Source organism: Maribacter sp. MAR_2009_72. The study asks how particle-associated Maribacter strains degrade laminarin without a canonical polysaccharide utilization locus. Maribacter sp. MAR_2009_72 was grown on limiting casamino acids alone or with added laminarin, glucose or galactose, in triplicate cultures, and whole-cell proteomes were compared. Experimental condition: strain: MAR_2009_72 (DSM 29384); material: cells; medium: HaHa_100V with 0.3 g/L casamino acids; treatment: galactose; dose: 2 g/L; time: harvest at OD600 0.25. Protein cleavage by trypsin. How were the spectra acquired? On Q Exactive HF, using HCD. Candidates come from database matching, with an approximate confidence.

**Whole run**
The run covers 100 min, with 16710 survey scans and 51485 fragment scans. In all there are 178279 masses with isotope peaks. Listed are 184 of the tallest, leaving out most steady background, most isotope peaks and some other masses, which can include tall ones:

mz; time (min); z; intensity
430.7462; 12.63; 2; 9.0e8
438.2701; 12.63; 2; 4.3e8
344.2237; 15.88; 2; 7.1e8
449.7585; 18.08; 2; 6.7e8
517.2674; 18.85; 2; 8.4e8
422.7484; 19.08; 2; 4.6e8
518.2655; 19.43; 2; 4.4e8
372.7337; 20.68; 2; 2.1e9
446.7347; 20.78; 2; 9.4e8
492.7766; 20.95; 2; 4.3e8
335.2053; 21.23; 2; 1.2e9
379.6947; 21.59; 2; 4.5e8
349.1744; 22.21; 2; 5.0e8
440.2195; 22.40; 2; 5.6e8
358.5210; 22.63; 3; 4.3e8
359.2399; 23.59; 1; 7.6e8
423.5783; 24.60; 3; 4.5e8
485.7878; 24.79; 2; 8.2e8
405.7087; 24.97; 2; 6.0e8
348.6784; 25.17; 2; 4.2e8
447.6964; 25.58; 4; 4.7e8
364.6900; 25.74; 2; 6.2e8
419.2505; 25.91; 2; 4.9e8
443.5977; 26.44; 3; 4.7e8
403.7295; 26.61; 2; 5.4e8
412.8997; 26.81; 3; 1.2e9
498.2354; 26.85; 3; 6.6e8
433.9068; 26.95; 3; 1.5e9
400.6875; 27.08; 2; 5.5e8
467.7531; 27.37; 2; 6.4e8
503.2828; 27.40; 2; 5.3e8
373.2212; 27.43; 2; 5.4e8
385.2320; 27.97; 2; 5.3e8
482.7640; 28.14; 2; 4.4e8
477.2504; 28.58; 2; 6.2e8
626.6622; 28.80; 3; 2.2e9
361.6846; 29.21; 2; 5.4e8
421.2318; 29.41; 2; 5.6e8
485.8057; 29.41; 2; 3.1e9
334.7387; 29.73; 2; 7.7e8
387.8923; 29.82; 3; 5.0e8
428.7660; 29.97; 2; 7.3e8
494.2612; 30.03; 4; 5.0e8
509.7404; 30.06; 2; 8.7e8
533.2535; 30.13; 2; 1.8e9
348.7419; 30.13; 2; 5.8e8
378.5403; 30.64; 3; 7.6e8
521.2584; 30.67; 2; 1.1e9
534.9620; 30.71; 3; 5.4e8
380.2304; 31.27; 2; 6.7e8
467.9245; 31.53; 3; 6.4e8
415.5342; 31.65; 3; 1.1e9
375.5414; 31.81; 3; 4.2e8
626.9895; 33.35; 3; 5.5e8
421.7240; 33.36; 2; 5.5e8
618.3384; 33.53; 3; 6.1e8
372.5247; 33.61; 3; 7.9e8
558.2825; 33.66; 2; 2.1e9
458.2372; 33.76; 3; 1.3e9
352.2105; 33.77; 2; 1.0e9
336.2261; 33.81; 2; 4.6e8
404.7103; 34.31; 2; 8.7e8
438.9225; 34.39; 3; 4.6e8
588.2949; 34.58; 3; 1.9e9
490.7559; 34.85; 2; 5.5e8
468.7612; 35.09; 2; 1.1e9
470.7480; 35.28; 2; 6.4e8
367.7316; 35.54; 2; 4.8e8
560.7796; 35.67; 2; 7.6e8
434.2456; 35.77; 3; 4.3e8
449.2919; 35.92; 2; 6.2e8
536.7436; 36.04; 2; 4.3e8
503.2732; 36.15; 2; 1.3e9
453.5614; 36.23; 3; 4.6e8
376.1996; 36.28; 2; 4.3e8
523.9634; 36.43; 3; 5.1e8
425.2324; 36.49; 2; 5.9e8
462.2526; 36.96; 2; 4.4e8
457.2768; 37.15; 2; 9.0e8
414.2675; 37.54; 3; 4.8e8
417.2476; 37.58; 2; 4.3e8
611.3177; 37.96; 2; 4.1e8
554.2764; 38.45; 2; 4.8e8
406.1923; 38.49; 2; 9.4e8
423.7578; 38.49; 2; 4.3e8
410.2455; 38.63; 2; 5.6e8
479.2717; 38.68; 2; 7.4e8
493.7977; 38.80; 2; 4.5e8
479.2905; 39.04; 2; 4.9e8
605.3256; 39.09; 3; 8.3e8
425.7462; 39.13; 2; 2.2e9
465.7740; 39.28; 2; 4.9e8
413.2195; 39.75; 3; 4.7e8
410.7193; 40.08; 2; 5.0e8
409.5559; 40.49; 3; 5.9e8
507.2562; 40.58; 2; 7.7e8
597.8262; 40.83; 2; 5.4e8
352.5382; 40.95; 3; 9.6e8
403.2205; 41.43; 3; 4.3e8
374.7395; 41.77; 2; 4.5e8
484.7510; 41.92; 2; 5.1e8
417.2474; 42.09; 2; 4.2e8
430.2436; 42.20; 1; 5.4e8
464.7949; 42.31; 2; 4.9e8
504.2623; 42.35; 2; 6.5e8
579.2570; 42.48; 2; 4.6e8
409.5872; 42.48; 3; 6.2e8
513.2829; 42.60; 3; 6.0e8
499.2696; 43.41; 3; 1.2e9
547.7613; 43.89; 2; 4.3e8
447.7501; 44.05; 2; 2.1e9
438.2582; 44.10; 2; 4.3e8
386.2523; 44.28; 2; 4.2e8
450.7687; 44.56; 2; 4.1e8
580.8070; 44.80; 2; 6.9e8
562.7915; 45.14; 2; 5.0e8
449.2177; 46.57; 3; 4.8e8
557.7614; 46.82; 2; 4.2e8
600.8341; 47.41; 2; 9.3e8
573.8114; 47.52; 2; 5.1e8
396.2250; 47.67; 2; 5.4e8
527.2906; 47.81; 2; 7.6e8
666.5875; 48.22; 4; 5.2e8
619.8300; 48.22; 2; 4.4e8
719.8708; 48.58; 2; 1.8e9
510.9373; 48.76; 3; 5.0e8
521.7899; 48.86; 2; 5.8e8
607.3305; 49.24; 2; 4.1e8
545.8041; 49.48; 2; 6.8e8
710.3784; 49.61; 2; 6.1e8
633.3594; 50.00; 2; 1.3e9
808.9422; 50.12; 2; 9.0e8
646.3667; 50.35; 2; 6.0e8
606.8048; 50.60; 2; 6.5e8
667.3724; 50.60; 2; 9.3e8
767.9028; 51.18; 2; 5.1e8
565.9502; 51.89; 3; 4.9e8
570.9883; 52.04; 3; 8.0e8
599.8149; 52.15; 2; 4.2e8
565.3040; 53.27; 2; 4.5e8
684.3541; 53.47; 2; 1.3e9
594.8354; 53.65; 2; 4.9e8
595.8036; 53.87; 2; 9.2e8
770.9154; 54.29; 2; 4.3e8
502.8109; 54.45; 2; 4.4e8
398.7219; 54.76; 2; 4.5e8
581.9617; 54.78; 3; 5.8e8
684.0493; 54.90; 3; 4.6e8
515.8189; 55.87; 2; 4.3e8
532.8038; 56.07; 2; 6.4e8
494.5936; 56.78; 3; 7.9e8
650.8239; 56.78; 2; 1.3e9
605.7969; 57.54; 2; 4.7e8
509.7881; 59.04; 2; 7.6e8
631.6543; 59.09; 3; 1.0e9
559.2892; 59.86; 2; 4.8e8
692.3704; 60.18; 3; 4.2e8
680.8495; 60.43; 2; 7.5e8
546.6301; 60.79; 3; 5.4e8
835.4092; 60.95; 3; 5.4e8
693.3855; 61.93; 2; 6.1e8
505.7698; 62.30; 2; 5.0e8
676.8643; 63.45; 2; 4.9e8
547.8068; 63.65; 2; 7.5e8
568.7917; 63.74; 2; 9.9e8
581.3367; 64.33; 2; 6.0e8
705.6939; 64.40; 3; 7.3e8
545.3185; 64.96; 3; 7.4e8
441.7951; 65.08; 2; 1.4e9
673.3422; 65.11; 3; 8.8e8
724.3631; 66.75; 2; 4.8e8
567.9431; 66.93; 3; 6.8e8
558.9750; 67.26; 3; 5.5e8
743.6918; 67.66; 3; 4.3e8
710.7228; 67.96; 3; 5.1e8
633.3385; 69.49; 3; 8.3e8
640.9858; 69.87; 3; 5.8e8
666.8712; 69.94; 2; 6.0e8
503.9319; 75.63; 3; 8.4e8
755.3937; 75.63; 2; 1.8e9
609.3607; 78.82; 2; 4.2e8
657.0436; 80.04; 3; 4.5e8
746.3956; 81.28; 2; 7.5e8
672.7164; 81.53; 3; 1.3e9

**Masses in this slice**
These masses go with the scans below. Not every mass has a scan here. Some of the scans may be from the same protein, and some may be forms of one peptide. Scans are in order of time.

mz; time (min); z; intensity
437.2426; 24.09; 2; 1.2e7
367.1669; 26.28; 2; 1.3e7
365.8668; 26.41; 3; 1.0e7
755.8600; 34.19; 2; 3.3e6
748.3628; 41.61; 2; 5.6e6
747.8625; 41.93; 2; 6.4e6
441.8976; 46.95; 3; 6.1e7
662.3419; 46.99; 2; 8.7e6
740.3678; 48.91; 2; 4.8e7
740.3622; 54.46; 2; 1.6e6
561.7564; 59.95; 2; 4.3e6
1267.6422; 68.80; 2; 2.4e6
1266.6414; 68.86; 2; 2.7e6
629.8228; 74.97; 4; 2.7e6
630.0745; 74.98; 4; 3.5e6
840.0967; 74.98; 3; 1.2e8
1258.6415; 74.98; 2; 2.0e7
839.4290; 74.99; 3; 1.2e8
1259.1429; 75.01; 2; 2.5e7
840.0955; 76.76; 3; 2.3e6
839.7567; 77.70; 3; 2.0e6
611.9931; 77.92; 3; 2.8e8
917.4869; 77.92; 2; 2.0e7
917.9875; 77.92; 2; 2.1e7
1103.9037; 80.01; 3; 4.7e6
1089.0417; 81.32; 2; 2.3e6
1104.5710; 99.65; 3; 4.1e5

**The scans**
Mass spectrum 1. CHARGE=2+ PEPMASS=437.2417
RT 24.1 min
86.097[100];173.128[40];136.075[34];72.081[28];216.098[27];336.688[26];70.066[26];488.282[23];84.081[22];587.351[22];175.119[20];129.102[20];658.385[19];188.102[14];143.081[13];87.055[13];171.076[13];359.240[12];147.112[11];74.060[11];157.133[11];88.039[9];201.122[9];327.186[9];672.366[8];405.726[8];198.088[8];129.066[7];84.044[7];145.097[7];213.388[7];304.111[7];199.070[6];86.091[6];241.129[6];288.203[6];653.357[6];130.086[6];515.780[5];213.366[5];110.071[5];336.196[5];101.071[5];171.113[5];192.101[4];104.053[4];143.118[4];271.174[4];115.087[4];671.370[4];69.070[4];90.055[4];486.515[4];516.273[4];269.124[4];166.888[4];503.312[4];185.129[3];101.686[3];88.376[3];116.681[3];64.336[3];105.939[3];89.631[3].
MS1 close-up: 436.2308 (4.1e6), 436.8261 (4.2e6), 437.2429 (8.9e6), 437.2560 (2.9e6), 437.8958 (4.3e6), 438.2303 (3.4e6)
Peptide matches:
1. NTAVEALR - 99%
Labelled peaks: y1 175.12, y2 288.20, y3 359.24, y4 488.28, y5 587.35, y6 658.39, b2 216.10, y2-NH3 271.17, b2-H2O 198.09, b2-NH3 199.07, b3-H2O 269.12, a1 87.06, a2 188.10, int AV-CO 143.12, int AL-CO 157.13, int AV 171.11, int AL 185.13, V immonium 72.08, T immonium 74.06, E-H2O immonium 84.04, L/I immonium 86.10

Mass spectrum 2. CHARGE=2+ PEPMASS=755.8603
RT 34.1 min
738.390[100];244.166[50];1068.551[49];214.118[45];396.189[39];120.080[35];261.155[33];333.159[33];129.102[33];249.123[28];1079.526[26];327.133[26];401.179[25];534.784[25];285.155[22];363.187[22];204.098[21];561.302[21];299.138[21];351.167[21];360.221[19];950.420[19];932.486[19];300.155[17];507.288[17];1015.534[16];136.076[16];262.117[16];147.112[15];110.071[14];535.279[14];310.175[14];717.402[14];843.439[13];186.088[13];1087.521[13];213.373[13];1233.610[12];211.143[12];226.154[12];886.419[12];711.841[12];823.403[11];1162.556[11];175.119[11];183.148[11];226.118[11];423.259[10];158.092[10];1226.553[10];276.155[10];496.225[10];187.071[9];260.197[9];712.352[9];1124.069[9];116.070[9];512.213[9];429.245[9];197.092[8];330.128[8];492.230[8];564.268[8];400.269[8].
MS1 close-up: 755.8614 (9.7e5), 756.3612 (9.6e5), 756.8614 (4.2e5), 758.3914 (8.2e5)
Peptide matches:
1. VNAM[Oxidation]M[Oxidation]NTRPIFNA - 99%
Labelled peaks: y2 204.10, y3 351.17, y5 561.30, y6 717.40, y8 932.49, y9 1079.53, y10 1226.55, b2 214.12, b3 285.16, b8 950.42, y2-H2O 186.09, y2-NH3 187.07, y9-CH4SO 1015.53, y11-CH4SO 1233.61, b2-NH3 197.09, b8-CH4SO 886.42, F immonium 120.08

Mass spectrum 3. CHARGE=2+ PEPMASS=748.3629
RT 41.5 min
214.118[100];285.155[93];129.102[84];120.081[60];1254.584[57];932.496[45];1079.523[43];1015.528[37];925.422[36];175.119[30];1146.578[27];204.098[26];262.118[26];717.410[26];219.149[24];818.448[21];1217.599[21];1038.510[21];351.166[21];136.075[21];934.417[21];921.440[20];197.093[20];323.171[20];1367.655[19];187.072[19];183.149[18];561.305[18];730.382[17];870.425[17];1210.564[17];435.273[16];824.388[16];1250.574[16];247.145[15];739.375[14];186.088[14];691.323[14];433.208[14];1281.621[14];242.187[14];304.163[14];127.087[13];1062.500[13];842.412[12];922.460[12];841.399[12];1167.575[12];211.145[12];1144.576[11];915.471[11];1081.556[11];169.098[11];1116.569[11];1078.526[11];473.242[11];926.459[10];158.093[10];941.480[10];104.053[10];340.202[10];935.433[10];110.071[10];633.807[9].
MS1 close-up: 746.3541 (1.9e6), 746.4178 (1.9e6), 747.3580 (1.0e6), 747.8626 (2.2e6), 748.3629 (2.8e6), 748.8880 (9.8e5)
Peptide matches:
1. VNAMM[Oxidation]NTRPIFNA at M+1 - 99%
Labelled peaks: y2 204.10, y3 351.17, y5 561.31, y6 717.41, y7 818.45, y8 932.50, y9 1079.52, y10 1210.56, y11 1281.62, b2 214.12, b3 285.16, b8 934.42, b10 1144.58, y2-H2O 186.09, y2-NH3 187.07, y8-NH3 915.47, y9-CH4SO 1015.53, y9-NH3 1062.50, y10-CH4SO 1146.58, b2-NH3 197.09, b8-CH4SO 870.43, a10 1116.57, int PI-CO 183.15, int PI 211.15, int FN 262.12, M immonium 104.05, F immonium 120.08

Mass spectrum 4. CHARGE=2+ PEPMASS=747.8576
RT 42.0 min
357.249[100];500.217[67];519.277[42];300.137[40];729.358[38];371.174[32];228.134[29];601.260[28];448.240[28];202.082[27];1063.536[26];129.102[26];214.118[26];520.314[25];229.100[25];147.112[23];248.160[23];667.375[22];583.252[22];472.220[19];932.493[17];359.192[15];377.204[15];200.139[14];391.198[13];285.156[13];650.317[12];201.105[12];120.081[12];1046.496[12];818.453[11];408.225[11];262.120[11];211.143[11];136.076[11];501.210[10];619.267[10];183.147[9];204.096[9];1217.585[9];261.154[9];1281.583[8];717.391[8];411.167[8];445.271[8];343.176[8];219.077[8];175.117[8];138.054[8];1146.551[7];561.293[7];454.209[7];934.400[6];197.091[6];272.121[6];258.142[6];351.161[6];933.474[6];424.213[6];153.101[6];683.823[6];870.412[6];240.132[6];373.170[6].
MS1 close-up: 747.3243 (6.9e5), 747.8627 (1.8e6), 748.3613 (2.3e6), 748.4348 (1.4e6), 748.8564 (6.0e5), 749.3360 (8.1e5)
Compared with scan 2, this peptide measures about 16.01 Da lighter. Shared peaks include that scan's b2, b3, y2, y3, y5, y6 and y8. Shifted by that mass: that scan's b8 to 934.40, y9 to 1063.54.
Peptide matches:
1. VNAM[Oxidation]MNTRPIFNA - 90%
Labelled peaks: y2 204.10, y3 351.16, y5 561.29, y6 717.39, y7 818.45, y8 932.49, y9 1063.54, y11 1281.58, b2 214.12, b3 285.16, b8 934.40, y9-NH3 1046.50, b2-NH3 197.09, F immonium 120.08

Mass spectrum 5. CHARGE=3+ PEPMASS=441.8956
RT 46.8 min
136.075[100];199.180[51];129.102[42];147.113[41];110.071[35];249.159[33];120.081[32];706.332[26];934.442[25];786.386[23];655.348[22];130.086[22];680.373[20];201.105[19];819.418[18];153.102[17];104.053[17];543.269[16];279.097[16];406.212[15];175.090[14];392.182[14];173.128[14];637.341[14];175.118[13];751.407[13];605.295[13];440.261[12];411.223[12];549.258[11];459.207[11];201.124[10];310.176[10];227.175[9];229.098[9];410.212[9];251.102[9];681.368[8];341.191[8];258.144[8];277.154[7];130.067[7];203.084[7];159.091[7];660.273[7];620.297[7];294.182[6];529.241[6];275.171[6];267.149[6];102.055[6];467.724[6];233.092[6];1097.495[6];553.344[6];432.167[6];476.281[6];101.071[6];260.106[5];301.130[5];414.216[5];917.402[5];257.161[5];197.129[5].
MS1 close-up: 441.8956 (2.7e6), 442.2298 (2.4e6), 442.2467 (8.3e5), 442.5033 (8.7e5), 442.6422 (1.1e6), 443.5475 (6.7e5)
Peptide matches:
1. ILYDIYHMQK - 99%
Labelled peaks: y1 147.11, y2 275.17, y3 406.21, y4 543.27, y5 706.33, y6 819.42, y6^2 410.21, y7 934.44, y7^2 467.72, y8 1097.50, y8^2 549.26, b2 227.18, y1-H2O 129.10, y1-NH3 130.09, y2-H2O 257.16, y2-NH3 258.14, y7-NH3^2 459.21, a2 199.18, int LY-CO 249.16, int YD-CO 251.10, int MQ 260.11, int LY 277.15, int YD 279.10, int YH 301.13, int LYD 392.18, int YHM 432.17, int DIYH 529.24, Q immonium 101.07, M immonium 104.05, H immonium 110.07, Y immonium 136.08

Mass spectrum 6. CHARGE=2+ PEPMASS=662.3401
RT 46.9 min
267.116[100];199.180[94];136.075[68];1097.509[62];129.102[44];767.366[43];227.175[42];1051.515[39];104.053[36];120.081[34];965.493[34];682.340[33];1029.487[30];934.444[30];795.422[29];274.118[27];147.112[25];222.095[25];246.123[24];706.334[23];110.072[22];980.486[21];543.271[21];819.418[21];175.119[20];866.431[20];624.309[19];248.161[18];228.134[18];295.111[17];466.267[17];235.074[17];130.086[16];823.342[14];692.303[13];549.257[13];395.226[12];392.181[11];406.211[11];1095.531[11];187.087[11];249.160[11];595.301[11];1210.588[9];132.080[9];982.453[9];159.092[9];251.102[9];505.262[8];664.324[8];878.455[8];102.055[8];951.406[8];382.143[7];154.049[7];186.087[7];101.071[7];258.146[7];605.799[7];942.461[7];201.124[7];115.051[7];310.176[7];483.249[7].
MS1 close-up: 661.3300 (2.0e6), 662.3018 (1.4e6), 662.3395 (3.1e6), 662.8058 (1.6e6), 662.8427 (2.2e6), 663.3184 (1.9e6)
The same neutral mass as scan 5, in a different charge state and at about the same time. Recurring here: that scan's y1, y3, y4, y5, y6, y7, y8 and y8^2.
Peptide matches:
1. ILYDIYHMQK - 99%
Labelled peaks: y1 147.11, y3 406.21, y4 543.27, y5 706.33, y6 819.42, y7 934.44, y8 1097.51, y8^2 549.26, y9 1210.59, y9^2 605.80, b2 227.18, b4 505.26, y1-H2O 129.10, y1-NH3 130.09, y2-NH3 258.15, a2 199.18, int LYD 392.18, Q immonium 101.07, M immonium 104.05, H immonium 110.07, Y immonium 136.08

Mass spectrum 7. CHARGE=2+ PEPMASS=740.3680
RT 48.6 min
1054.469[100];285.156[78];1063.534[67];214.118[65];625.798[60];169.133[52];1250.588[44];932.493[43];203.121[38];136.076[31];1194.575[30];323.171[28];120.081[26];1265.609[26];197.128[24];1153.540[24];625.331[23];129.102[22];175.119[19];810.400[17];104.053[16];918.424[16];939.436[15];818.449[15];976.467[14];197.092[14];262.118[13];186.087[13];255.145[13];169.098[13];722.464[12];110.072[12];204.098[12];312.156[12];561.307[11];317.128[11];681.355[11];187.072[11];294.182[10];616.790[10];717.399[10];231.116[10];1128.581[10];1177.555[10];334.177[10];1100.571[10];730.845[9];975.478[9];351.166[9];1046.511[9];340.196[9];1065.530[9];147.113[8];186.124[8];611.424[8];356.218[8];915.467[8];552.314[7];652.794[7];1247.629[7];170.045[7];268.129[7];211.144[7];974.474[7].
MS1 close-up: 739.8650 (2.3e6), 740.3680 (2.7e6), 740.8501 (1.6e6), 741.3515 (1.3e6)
Peptide matches:
1. VNAMMNTRPIFNA at M+1 - 99%
Labelled peaks: y2 204.10, y3 351.17, y5 561.31, y6 717.40, y7 818.45, y8 932.49, y9 1063.53, y10 1194.58, y11 1265.61, b2 214.12, b3 285.16, b8 918.42, y2-H2O 186.09, y2-NH3 187.07, y8-NH3 915.47, y9-NH3 1046.51, y10-NH3 1177.56, b2-NH3 197.09, b3-NH3 268.13, a2 186.12, int NAM 317.13, M immonium 104.05, F immonium 120.08

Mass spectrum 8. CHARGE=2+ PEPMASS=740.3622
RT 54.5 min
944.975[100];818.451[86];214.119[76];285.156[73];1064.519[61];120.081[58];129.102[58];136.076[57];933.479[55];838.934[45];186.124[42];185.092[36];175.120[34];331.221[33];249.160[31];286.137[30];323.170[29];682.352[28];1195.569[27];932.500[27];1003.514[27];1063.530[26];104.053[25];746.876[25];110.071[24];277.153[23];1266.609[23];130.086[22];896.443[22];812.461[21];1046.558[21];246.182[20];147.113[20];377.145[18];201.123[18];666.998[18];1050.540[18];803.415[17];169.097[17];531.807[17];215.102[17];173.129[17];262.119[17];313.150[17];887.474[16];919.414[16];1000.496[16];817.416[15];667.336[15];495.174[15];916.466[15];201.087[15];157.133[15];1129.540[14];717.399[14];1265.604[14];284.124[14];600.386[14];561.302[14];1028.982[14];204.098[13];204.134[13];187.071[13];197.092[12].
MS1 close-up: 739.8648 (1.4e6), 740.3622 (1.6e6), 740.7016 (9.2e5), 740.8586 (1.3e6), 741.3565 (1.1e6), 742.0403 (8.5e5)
Relative to scan 4, this peptide measures about 14.99 Da lighter. Recurring here: scan 4's b2, b3, y2, y5, y6 and y7. Moved by the same mass: scan 4's b8 to 919.41, y11 to 1266.61.
Peptide matches:
1. VNAMMN[Deamidated]TRPIFNA - 99%
Labelled peaks: y2 204.10, y5 561.30, y6 717.40, y7 818.45, y8 933.48, y9 1064.52, y10 1195.57, y11 1266.61, b2 214.12, b3 285.16, b8 919.41, b10 1129.54, y2-NH3 187.07, b2-NH3 197.09, a2 186.12, M immonium 104.05, F immonium 120.08

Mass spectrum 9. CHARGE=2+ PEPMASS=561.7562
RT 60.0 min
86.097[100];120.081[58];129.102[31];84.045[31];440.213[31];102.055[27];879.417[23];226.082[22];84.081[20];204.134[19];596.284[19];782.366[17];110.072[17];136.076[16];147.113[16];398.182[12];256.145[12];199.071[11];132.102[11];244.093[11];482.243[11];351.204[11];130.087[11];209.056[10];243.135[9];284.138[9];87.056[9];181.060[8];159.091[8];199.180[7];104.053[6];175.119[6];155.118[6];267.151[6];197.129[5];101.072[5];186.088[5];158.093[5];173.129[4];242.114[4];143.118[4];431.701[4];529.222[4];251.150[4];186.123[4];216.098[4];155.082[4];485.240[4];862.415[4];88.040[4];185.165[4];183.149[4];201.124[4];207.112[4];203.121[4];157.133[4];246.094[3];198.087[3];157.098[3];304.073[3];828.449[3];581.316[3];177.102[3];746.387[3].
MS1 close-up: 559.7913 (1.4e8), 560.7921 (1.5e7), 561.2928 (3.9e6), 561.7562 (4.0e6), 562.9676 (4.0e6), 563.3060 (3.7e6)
Peptide matches:
1. ENPWNMFGK - 99%
Labelled peaks: y1 147.11, y2 204.13, y3 351.20, y4 482.24, y5 596.28, y6 782.37, y7 879.42, y7^2 440.21, b2 244.09, y1-H2O 129.10, y1-NH3 130.09, y2-H2O 186.12, y7-NH3^2 431.70, b2-H2O 226.08, a1 102.06, a2 216.10, int PW-CO 256.15, int PW 284.14, int NPW 398.18, int PWNM 529.22, E-H2O immonium 84.05, K-NH3 immonium 84.08, N immonium 87.06, M immonium 104.05, F immonium 120.08, W immonium 159.09

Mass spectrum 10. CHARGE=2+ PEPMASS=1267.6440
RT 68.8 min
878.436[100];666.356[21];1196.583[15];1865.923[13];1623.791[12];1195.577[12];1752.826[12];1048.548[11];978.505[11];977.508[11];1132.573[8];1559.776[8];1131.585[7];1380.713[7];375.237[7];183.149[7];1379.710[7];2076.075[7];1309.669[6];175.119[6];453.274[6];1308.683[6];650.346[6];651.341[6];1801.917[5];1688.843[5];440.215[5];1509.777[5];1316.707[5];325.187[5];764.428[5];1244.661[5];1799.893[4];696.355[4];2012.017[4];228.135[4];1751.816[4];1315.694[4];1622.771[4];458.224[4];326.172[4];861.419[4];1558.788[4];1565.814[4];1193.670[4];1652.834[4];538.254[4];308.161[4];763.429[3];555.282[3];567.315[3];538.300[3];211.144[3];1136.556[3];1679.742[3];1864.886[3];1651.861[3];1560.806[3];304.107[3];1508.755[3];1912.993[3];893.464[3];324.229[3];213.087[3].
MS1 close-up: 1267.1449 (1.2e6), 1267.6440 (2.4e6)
Peptide matches:
1. ETLNPILENEAIM[Oxidation]AVPDQYSIR at M+2 - 80%
2. ETLNPILEN[Deamidated]EAIM[Oxidation]AVPDQYSIR at M+1 - 15%
Labelled peaks for the leading candidate: y1 175.12, y3 375.24, y4 538.30, y5 666.36, y7 878.44, y8 977.51, y9 1048.55, y10 1195.58, y11 1308.68, y12 1379.71, y13 1508.76, y14 1622.77, y15 1751.82, y16 1864.89, b4 458.22, b5 555.28, y7-NH3 861.42, y10-CH4SO 1131.59, y11-CH4SO 1244.66, y12-CH4SO 1315.69, y14-CH4SO 1558.79, b2-H2O 213.09, b3-H2O 326.17, b4-H2O 440.22, b5-NH3 538.25, b6-H2O 650.35, b6-NH3 651.34, b7-H2O 763.43, b7-NH3 764.43, b8-NH3 893.46, b10-NH3 1136.56, int PI-CO 183.15, int PI 211.14, int LN 228.14, int PIL 324.23, int LNP 325.19, int PILE 453.27, int PILEN 567.32, int PILENE 696.36, y8 M+1 978.51, y10 M+1 1196.58, y12-CH4SO M+1 1316.71, y12 M+1 1380.71, y15 M+1 1752.83

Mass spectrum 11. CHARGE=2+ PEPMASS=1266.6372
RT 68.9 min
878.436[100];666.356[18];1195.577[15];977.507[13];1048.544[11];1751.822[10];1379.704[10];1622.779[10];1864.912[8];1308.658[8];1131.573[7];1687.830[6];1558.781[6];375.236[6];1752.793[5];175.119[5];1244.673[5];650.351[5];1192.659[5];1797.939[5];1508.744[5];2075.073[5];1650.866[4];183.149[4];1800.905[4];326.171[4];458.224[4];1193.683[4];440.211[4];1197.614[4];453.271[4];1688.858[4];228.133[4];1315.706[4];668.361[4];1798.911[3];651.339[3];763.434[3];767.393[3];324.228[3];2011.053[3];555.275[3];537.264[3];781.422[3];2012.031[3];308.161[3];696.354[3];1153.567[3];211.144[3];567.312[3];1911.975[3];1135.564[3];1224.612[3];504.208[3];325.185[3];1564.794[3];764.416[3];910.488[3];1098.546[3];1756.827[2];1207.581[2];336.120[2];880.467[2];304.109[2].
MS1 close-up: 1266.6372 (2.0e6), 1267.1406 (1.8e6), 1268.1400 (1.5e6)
Peptide matches:
1. ETLNPILENEAIM[Oxidation]AVPDQYSIR - 99%
Labelled peaks: y1 175.12, y3 375.24, y5 666.36, y7 878.44, y8 977.51, y9 1048.54, y10 1195.58, y11 1308.66, y12 1379.70, y13 1508.74, y14 1622.78, y15 1751.82, y16 1864.91, b4 458.22, b5 555.28, b6 668.36, b8 910.49, b10 1153.57, b11 1224.61, y10-CH4SO 1131.57, y12-CH4SO 1315.71, y14-CH4SO 1558.78, y15-CH4SO 1687.83, y16-CH4SO 1800.91, y18-CH4SO 2011.05, b3-H2O 326.17, b4-H2O 440.21, b5-H2O 537.26, b6-H2O 650.35, b6-NH3 651.34, b7-H2O 763.43, b7-NH3 764.42, b10-H2O 1135.56, b11-NH3 1207.58, int PI-CO 183.15, int PI 211.14, int LN 228.13, int PIL 324.23, int LNP 325.19, int PILE 453.27, int PDQY 504.21, int PILEN 567.31, int PILENE 696.35

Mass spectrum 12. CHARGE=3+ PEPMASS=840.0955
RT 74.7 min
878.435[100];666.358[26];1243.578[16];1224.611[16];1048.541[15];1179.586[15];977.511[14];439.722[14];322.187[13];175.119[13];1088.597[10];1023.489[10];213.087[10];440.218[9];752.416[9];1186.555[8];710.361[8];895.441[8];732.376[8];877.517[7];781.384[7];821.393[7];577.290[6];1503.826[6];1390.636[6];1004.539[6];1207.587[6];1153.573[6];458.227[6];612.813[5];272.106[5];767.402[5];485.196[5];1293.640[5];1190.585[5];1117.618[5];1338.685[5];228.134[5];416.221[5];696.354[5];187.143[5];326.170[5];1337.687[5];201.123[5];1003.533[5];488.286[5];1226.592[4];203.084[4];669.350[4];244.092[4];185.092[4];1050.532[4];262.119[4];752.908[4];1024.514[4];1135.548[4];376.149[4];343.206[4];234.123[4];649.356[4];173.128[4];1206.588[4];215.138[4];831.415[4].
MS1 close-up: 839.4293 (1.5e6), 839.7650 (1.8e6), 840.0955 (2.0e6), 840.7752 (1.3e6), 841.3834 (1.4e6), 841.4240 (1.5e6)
Peptide matches:
1. ETLNPILENEAIMAVPDQYSIR at M+2 - 99%
Labelled peaks: y1 175.12, y5 666.36, y6 781.38, y7 878.44, y7^2 439.72, y8 977.51, y9 1048.54, y10 1179.59, b4 458.23, b10 1153.57, b11 1224.61, b12 1337.69, b2-H2O 213.09, b3-H2O 326.17, b4-H2O 440.22, b11-H2O 1206.59, b11-NH3 1207.59, int SI-CO 173.13, int TL-CO 187.14, int SI 201.12, int MA 203.08, int TL 215.14, int LN 228.13, int EN 244.09, int PILENE 696.35, b12 M+1 1338.69

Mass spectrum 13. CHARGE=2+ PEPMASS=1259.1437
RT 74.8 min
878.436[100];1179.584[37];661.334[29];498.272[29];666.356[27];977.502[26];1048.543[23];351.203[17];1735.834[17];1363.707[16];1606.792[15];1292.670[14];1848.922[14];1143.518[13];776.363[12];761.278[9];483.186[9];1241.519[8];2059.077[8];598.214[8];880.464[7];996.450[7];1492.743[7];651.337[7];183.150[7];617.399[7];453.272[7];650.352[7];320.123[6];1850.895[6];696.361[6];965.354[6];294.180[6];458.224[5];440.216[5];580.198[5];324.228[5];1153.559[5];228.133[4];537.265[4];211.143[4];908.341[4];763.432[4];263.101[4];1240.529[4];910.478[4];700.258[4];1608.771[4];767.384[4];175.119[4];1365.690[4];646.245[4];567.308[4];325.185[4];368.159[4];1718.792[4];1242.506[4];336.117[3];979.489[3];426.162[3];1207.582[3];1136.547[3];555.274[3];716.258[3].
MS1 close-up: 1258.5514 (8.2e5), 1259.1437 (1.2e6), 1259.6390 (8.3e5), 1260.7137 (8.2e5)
Peptide matches:
1. ETLNPILENEAIMAVPDQYSIR at M+1 - 99%
Labelled peaks: y1 175.12, y5 666.36, y7 878.44, y8 977.50, y9 1048.54, y10 1179.58, y11 1292.67, y12 1363.71, y13 1492.74, y14 1606.79, y15 1735.83, y16 1848.92, y18 2059.08, b4 458.22, b5 555.27, b8 910.48, b10 1153.56, b17 1850.90, y15-NH3 1718.79, b4-H2O 440.22, b5-H2O 537.27, b6-H2O 650.35, b6-NH3 651.34, b7-H2O 763.43, b10-NH3 1136.55, b11-NH3 1207.58, int PI-CO 183.15, int PI 211.14, int LN 228.13, int PIL 324.23, int LNP 325.19, int PILE 453.27, int PILENE 696.36

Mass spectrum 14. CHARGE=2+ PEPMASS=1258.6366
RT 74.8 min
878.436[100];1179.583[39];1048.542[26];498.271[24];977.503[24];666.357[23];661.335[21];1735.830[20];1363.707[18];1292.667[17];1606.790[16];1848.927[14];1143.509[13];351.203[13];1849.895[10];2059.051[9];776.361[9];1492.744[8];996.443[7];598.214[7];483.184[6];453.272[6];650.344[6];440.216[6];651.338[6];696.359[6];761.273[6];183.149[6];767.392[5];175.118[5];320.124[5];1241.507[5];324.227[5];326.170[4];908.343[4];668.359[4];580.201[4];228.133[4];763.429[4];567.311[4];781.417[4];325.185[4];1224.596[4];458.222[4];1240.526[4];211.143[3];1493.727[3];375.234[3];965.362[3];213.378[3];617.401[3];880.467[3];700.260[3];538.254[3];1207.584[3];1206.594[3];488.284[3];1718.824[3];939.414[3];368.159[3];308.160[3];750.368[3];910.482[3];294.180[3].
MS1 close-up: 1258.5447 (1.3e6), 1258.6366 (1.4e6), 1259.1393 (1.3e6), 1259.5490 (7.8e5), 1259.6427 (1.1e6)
Against scan 11, the neutral mass is about 16.00 Da lighter. Recurring here: scan 11's b6, b8, y1, y3, y5, y7, y8 and y9. Shifted by that mass: that scan's y10 to 1179.58, y11 to 1292.67, y12 to 1363.71, y13 to 1492.74, y14 to 1606.79.
Peptide matches:
1. ETLNPILENEAIMAVPDQYSIR - 99%
Labelled peaks: y1 175.12, y3 375.23, y5 666.36, y7 878.44, y8 977.50, y9 1048.54, y10 1179.58, y11 1292.67, y12 1363.71, y13 1492.74, y14 1606.79, y15 1735.83, y16 1848.93, y18 2059.05, b4 458.22, b6 668.36, b8 910.48, b3-H2O 326.17, b4-H2O 440.22, b5-NH3 538.25, b6-H2O 650.34, b6-NH3 651.34, b7-H2O 763.43, b11-H2O 1206.59, b11-NH3 1207.58, int PI-CO 183.15, int PI 211.14, int LN 228.13, int PIL 324.23, int LNP 325.19, int PILE 453.27, int PILEN 567.31, int PILENE 696.36

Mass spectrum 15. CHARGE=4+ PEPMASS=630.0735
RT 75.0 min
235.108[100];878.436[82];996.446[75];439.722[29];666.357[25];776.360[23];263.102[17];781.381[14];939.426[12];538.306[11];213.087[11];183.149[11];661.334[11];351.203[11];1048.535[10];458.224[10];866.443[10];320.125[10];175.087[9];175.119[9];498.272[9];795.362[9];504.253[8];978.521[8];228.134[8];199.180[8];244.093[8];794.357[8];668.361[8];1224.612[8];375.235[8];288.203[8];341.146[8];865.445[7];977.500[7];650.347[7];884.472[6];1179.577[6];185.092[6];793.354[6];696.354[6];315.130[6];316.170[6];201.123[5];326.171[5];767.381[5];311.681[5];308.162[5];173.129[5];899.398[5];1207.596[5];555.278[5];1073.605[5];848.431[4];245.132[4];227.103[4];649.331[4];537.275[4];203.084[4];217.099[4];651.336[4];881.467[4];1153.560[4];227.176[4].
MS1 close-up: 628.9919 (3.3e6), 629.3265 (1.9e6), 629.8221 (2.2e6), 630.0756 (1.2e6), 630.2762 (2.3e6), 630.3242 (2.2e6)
Peptide matches:
1. ETLNPILENEAIMAVPDQYSIR at M+1 - 98%
Labelled peaks: y1 175.12, y2 288.20, y3 375.24, y5 666.36, y6 781.38, y7 878.44, y7^2 439.72, y8 977.50, y9 1048.54, y10 1179.58, b4 458.22, b5 555.28, b6 668.36, b11 1224.61, y5-NH3 649.33, b2-H2O 213.09, b3-H2O 326.17, b6-H2O 650.35, b6-NH3 651.34, int NEA 315.13, int AIM 316.17, int PDQ 341.15, int PILENE 696.35

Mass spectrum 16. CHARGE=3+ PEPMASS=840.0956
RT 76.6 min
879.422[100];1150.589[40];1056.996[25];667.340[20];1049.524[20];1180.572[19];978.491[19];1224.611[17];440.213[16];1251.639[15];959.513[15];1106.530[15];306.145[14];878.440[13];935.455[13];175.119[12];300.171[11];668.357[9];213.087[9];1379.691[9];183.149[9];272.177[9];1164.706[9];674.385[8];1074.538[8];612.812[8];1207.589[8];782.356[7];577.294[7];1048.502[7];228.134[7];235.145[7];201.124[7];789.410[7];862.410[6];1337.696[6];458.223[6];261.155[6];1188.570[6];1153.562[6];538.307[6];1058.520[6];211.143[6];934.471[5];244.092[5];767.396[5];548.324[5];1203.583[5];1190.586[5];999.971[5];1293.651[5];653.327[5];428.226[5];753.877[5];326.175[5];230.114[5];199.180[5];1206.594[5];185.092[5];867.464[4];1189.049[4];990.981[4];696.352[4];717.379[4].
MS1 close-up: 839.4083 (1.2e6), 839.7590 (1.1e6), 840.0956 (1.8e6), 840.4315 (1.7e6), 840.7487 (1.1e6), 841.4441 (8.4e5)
Peptide matches:
1. ETLNPILENEAIMAVPDQ[Deamidated]YSIR at M+1 - 90%
Labelled peaks: y1 175.12, y5 667.34, y7 879.42, y7^2 440.21, y8 978.49, y9 1049.52, y10 1180.57, y11 1293.65, b4 458.22, b6 668.36, b11 1224.61, b12 1337.70, b2-H2O 213.09, b3-H2O 326.18, b11-H2O 1206.59, b11-NH3 1207.59, int PI-CO 183.15, int SI 201.12, int PI 211.14, int LN 228.13, int EN 244.09, int PILENE 696.35

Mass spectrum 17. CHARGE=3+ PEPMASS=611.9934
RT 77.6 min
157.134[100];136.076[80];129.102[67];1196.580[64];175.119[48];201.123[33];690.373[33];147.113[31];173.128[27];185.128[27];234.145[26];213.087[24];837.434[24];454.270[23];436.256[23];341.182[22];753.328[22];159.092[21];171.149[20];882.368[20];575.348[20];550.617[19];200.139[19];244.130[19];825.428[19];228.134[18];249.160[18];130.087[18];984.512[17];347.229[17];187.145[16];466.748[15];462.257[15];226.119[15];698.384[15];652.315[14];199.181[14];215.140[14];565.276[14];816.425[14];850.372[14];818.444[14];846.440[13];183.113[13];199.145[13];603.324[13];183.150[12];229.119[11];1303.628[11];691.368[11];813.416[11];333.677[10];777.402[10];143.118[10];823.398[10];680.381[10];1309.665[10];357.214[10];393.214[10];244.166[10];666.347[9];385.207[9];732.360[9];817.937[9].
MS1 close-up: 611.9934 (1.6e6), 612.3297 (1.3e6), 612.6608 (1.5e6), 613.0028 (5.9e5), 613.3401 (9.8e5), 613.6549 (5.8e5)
Peptide matches:
1. ALPDKLPDFFDIDISK - 99%
Labelled peaks: y1 147.11, y2 234.15, y3 347.23, y4 462.26, y5 575.35, y6 690.37, y7 837.43, y8 984.51, y10 1196.58, y11 1309.67, y14^2 825.43, y14^3 550.62, b2 185.13, y1-H2O 129.10, y1-NH3 130.09, y14-H2O^2 816.43, a2 157.13, int PDK 341.18, int DKL 357.21, int LPDK 454.27, int PDKLPD 666.35

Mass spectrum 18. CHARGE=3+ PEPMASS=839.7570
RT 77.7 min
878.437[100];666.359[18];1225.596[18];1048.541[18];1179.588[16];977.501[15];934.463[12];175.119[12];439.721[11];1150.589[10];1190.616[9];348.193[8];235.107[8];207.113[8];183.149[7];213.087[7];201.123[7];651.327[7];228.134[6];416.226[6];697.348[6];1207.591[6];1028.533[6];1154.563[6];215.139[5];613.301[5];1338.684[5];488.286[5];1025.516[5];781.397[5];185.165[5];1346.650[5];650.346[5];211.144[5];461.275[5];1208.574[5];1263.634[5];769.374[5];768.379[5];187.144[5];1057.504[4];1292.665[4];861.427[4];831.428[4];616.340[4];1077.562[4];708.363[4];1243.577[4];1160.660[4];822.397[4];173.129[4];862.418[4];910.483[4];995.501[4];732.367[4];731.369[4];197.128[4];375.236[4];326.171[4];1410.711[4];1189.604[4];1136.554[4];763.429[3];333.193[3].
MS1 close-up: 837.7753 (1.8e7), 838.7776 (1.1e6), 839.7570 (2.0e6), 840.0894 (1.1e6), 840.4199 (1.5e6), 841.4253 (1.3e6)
Compared with scan 14, the neutral mass is about 0.99 Da heavier. The peaks in common include scan 14's y1, y3, y5, y7, y8, y9, y10 and y11.
Peptide matches:
1. ETLNPILEN[Deamidated]EAIMAVPDQYSIR - 95%
Labelled peaks: y1 175.12, y3 375.24, y5 666.36, y7 878.44, y7^2 439.72, y8 977.50, y9 1048.54, y10 1179.59, y11 1292.67, b8 910.48, b9 1025.52, b10 1154.56, b11 1225.60, b12 1338.68, b2-H2O 213.09, b3-H2O 326.17, b6-H2O 650.35, b6-NH3 651.33, b7-H2O 763.43, b10-H2O 1136.55, b11-H2O 1207.59, b11-NH3 1208.57, int SI-CO 173.13, int PI-CO 183.15, int TL-CO 187.14, int VP 197.13, int SI 201.12, int PI 211.14, int TL 215.14, int LN 228.13

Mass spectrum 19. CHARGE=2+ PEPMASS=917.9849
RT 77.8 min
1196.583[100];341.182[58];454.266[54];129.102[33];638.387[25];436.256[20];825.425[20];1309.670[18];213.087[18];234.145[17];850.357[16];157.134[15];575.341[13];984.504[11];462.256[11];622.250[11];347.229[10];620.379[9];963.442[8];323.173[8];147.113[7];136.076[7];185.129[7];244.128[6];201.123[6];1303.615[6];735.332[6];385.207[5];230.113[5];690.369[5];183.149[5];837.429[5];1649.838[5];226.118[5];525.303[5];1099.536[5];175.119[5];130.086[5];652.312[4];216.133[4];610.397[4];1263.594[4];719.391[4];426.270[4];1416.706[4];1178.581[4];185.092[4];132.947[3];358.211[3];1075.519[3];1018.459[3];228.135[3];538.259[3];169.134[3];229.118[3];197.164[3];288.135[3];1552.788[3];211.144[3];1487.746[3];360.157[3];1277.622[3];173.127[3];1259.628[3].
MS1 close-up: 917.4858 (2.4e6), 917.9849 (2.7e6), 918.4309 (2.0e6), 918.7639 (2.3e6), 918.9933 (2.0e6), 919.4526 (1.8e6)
Peptide matches:
1. ALPDKLPDFFDIDISK at M+1 - 99%
Labelled peaks: y1 147.11, y2 234.15, y3 347.23, y4 462.26, y5 575.34, y6 690.37, y7 837.43, y8 984.50, y9 1099.54, y10 1196.58, y11 1309.67, y12^2 719.39, y13 1552.79, y14 1649.84, y14^2 825.43, b2 185.13, b5 525.30, b6 638.39, b11 1259.63, b13 1487.75, y1-H2O 129.10, y1-NH3 130.09, y2-H2O 216.13, y10-H2O 1178.58, b6-H2O 620.38, a2 157.13, a6 610.40, int IS-CO 173.13, int LP-CO 183.15, int PD-CO 185.09, int IS 201.12, int LP 211.14, int PD 213.09, int DI 229.12, int DK 244.13, int PDK 341.18, int PDF 360.16, int LPDK 454.27, int PDFFD 622.25, int PDFFDI 735.33

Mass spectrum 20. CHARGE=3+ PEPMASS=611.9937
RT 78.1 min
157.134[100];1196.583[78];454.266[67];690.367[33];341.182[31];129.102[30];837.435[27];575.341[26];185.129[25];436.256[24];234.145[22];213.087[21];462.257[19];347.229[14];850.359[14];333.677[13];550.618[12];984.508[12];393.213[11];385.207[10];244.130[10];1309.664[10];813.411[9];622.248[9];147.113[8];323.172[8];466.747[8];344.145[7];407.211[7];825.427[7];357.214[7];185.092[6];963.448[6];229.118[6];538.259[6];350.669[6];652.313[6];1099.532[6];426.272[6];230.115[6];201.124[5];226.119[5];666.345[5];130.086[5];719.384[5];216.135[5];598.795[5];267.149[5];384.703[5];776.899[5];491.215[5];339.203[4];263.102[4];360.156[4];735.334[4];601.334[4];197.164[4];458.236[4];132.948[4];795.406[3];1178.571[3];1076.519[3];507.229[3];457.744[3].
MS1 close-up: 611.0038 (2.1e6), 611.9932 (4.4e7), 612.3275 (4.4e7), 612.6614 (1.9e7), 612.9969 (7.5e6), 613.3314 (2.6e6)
The same precursor as scan 17. The peaks in common include that scan's y5, y6, y7, y8, y10, y11, y14^2 and y14^3.
Peptide matches:
1. ALPDKLPDFFDIDISK - 99%
Labelled peaks: y1 147.11, y2 234.15, y3 347.23, y4 462.26, y5 575.34, y6 690.37, y7 837.44, y8 984.51, y9 1099.53, y10 1196.58, y10^2 598.80, y11 1309.66, y12^2 719.38, y13^2 776.90, y14^2 825.43, y14^3 550.62, b2 185.13, y1-H2O 129.10, y1-NH3 130.09, y2-H2O 216.14, y10-H2O 1178.57, a2 157.13, int PD-CO 185.09, int IS 201.12, int PD 213.09, int DI 229.12, int DK 244.13, int DF 263.10, int PDK 341.18, int DID 344.15, int DKL 357.21, int PDF 360.16, int LPDK 454.27, int FDID 491.22, int PDFFD 622.25, int PDKLPD 666.35, int PDFFDI 735.33

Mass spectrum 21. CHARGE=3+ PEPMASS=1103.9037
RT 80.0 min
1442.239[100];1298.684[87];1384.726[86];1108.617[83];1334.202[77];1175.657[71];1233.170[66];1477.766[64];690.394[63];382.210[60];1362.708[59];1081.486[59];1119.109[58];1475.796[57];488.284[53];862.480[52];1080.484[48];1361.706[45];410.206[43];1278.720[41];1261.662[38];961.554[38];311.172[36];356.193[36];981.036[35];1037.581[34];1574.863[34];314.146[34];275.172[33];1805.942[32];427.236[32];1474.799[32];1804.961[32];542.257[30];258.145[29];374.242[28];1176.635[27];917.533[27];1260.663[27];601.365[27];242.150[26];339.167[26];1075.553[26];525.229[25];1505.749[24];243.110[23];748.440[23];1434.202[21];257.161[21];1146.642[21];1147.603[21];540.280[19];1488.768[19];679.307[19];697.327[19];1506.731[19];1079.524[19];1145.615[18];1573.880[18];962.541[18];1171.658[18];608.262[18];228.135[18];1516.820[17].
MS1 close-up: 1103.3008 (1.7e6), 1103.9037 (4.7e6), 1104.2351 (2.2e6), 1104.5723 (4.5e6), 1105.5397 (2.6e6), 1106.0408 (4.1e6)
Peptide matches:
1. LGANADTAMDLYLRPETAQGIFVNFLNVQK - 99%
Labelled peaks: y2 275.17, y3 374.24, y4 488.28, y5 601.37, y6 748.44, y7 862.48, y8 961.55, y9 1108.62, y11 1278.72, y16 1804.96, y17^2 981.04, y18^2 1037.58, y19^2 1119.11, y20^2 1175.66, y21^2 1233.17, y22^2 1298.68, y23^2 1334.20, y24^2 1384.73, y25^2 1442.24, y26^2 1477.77, b3 242.15, b4 356.19, b5 427.24, b6 542.26, b14 1505.75, y2-H2O 257.16, y2-NH3 258.15, b4-NH3 339.17, b5-NH3 410.21, b6-NH3 525.23, int LN 228.14, int GAN 243.11, int GANA 314.15

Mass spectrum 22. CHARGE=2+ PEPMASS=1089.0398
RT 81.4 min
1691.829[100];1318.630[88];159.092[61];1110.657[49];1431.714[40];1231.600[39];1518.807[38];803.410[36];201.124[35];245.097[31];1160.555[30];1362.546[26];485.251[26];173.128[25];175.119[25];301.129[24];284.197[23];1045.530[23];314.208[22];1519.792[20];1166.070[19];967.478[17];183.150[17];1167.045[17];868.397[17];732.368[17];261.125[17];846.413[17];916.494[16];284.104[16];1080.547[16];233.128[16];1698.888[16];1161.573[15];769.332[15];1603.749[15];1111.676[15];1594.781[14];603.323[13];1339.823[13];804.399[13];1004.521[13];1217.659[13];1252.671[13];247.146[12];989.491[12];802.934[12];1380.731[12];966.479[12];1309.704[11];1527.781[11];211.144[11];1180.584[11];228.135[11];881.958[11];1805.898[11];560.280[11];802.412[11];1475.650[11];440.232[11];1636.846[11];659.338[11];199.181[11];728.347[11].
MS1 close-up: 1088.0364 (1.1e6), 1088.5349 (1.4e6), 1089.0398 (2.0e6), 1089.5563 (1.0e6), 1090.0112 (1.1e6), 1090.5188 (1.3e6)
Peptide matches:
1. LAWNPYLSADEIAEEWLR at M+1 - 99%
Labelled peaks: y1 175.12, y4 603.32, y5 732.37, y6 803.41, y7 916.49, y8 1045.53, y9 1160.56, y10 1231.60, y11 1318.63, y12 1431.71, y13 1594.78, y14 1691.83, y14^2 846.41, y15 1805.90, b4 485.25, b6-NH3 728.35, int LS-CO 173.13, int LS 201.12, int PY-CO 233.13, int PY 261.13, int WN 301.13, W immonium 159.09

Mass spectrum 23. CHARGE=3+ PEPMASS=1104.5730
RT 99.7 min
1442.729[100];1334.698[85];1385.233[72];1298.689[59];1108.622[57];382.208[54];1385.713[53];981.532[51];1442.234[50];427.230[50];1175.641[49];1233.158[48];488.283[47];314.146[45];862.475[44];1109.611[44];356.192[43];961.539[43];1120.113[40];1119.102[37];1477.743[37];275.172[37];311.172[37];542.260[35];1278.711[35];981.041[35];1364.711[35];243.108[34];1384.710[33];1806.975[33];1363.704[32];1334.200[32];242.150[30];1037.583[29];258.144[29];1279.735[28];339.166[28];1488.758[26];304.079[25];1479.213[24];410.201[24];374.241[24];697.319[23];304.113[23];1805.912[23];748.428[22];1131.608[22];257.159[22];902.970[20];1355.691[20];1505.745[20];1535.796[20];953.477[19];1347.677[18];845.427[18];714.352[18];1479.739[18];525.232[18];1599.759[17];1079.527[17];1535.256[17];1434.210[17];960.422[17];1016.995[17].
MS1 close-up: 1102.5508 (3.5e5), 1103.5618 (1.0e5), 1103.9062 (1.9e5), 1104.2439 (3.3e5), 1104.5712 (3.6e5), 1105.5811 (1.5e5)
Peptide matches:
1. LGANADTAMDLYLRPETAQGIFVNFLNVQK at M+2 - 99%
Labelled peaks: y2 275.17, y3 374.24, y4 488.28, y6 748.43, y7 862.48, y8 961.54, y9 1108.62, y11 1278.71, y16^2 902.97, y17^2 981.04, y18^2 1037.58, y19^2 1119.10, y20^2 1175.64, y21^2 1233.16, y22^2 1298.69, y23^2 1334.20, y24^2 1384.71, y25^2 1442.23, y26^2 1477.74, b3 242.15, b4 356.19, b5 427.23, b6 542.26, b8 714.35, b10 960.42, b14 1505.75, y2-H2O 257.16, y2-NH3 258.14, b4-NH3 339.17, b5-NH3 410.20, b6-NH3 525.23, b8-NH3 697.32, int GAN 243.11, int GANA 314.15, y23^2 M+1 1334.70, y25^2 M+1 1442.73

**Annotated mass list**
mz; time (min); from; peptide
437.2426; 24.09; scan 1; NTAVEALR
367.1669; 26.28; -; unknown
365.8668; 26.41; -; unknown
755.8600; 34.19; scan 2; VNAM[Oxidation]M[Oxidation]NTRPIFNA
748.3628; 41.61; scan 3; VNAMM[Oxidation]NTRPIFNA at M+1
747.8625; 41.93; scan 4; VNAM[Oxidation]MNTRPIFNA
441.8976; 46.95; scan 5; ILYDIYHMQK
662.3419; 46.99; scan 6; ILYDIYHMQK
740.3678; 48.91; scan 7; VNAMMNTRPIFNA at M+1
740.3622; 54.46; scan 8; VNAMMN[Deamidated]TRPIFNA
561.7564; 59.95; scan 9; ENPWNMFGK
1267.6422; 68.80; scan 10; ETLNPILENEAIM[Oxidation]AVPDQYSIR at M+2 (uncertain)
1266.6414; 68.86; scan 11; ETLNPILENEAIM[Oxidation]AVPDQYSIR
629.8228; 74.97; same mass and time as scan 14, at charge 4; ETLNPILENEAIMAVPDQYSIR
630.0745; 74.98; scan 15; ETLNPILENEAIMAVPDQYSIR at M+1
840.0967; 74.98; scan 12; ETLNPILENEAIMAVPDQYSIR at M+2
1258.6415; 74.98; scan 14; ETLNPILENEAIMAVPDQYSIR
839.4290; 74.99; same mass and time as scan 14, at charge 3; ETLNPILENEAIMAVPDQYSIR
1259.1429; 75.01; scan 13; ETLNPILENEAIMAVPDQYSIR at M+1
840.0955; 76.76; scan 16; ETLNPILENEAIMAVPDQ[Deamidated]YSIR at M+1
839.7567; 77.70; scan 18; ETLNPILEN[Deamidated]EAIMAVPDQYSIR
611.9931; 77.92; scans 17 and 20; ALPDKLPDFFDIDISK
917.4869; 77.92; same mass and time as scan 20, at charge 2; ALPDKLPDFFDIDISK
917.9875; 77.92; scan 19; ALPDKLPDFFDIDISK at M+1
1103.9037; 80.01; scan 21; LGANADTAMDLYLRPETAQGIFVNFLNVQK
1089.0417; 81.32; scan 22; LAWNPYLSADEIAEEWLR at M+1
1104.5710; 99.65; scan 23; LGANADTAMDLYLRPETAQGIFVNFLNVQK at M+2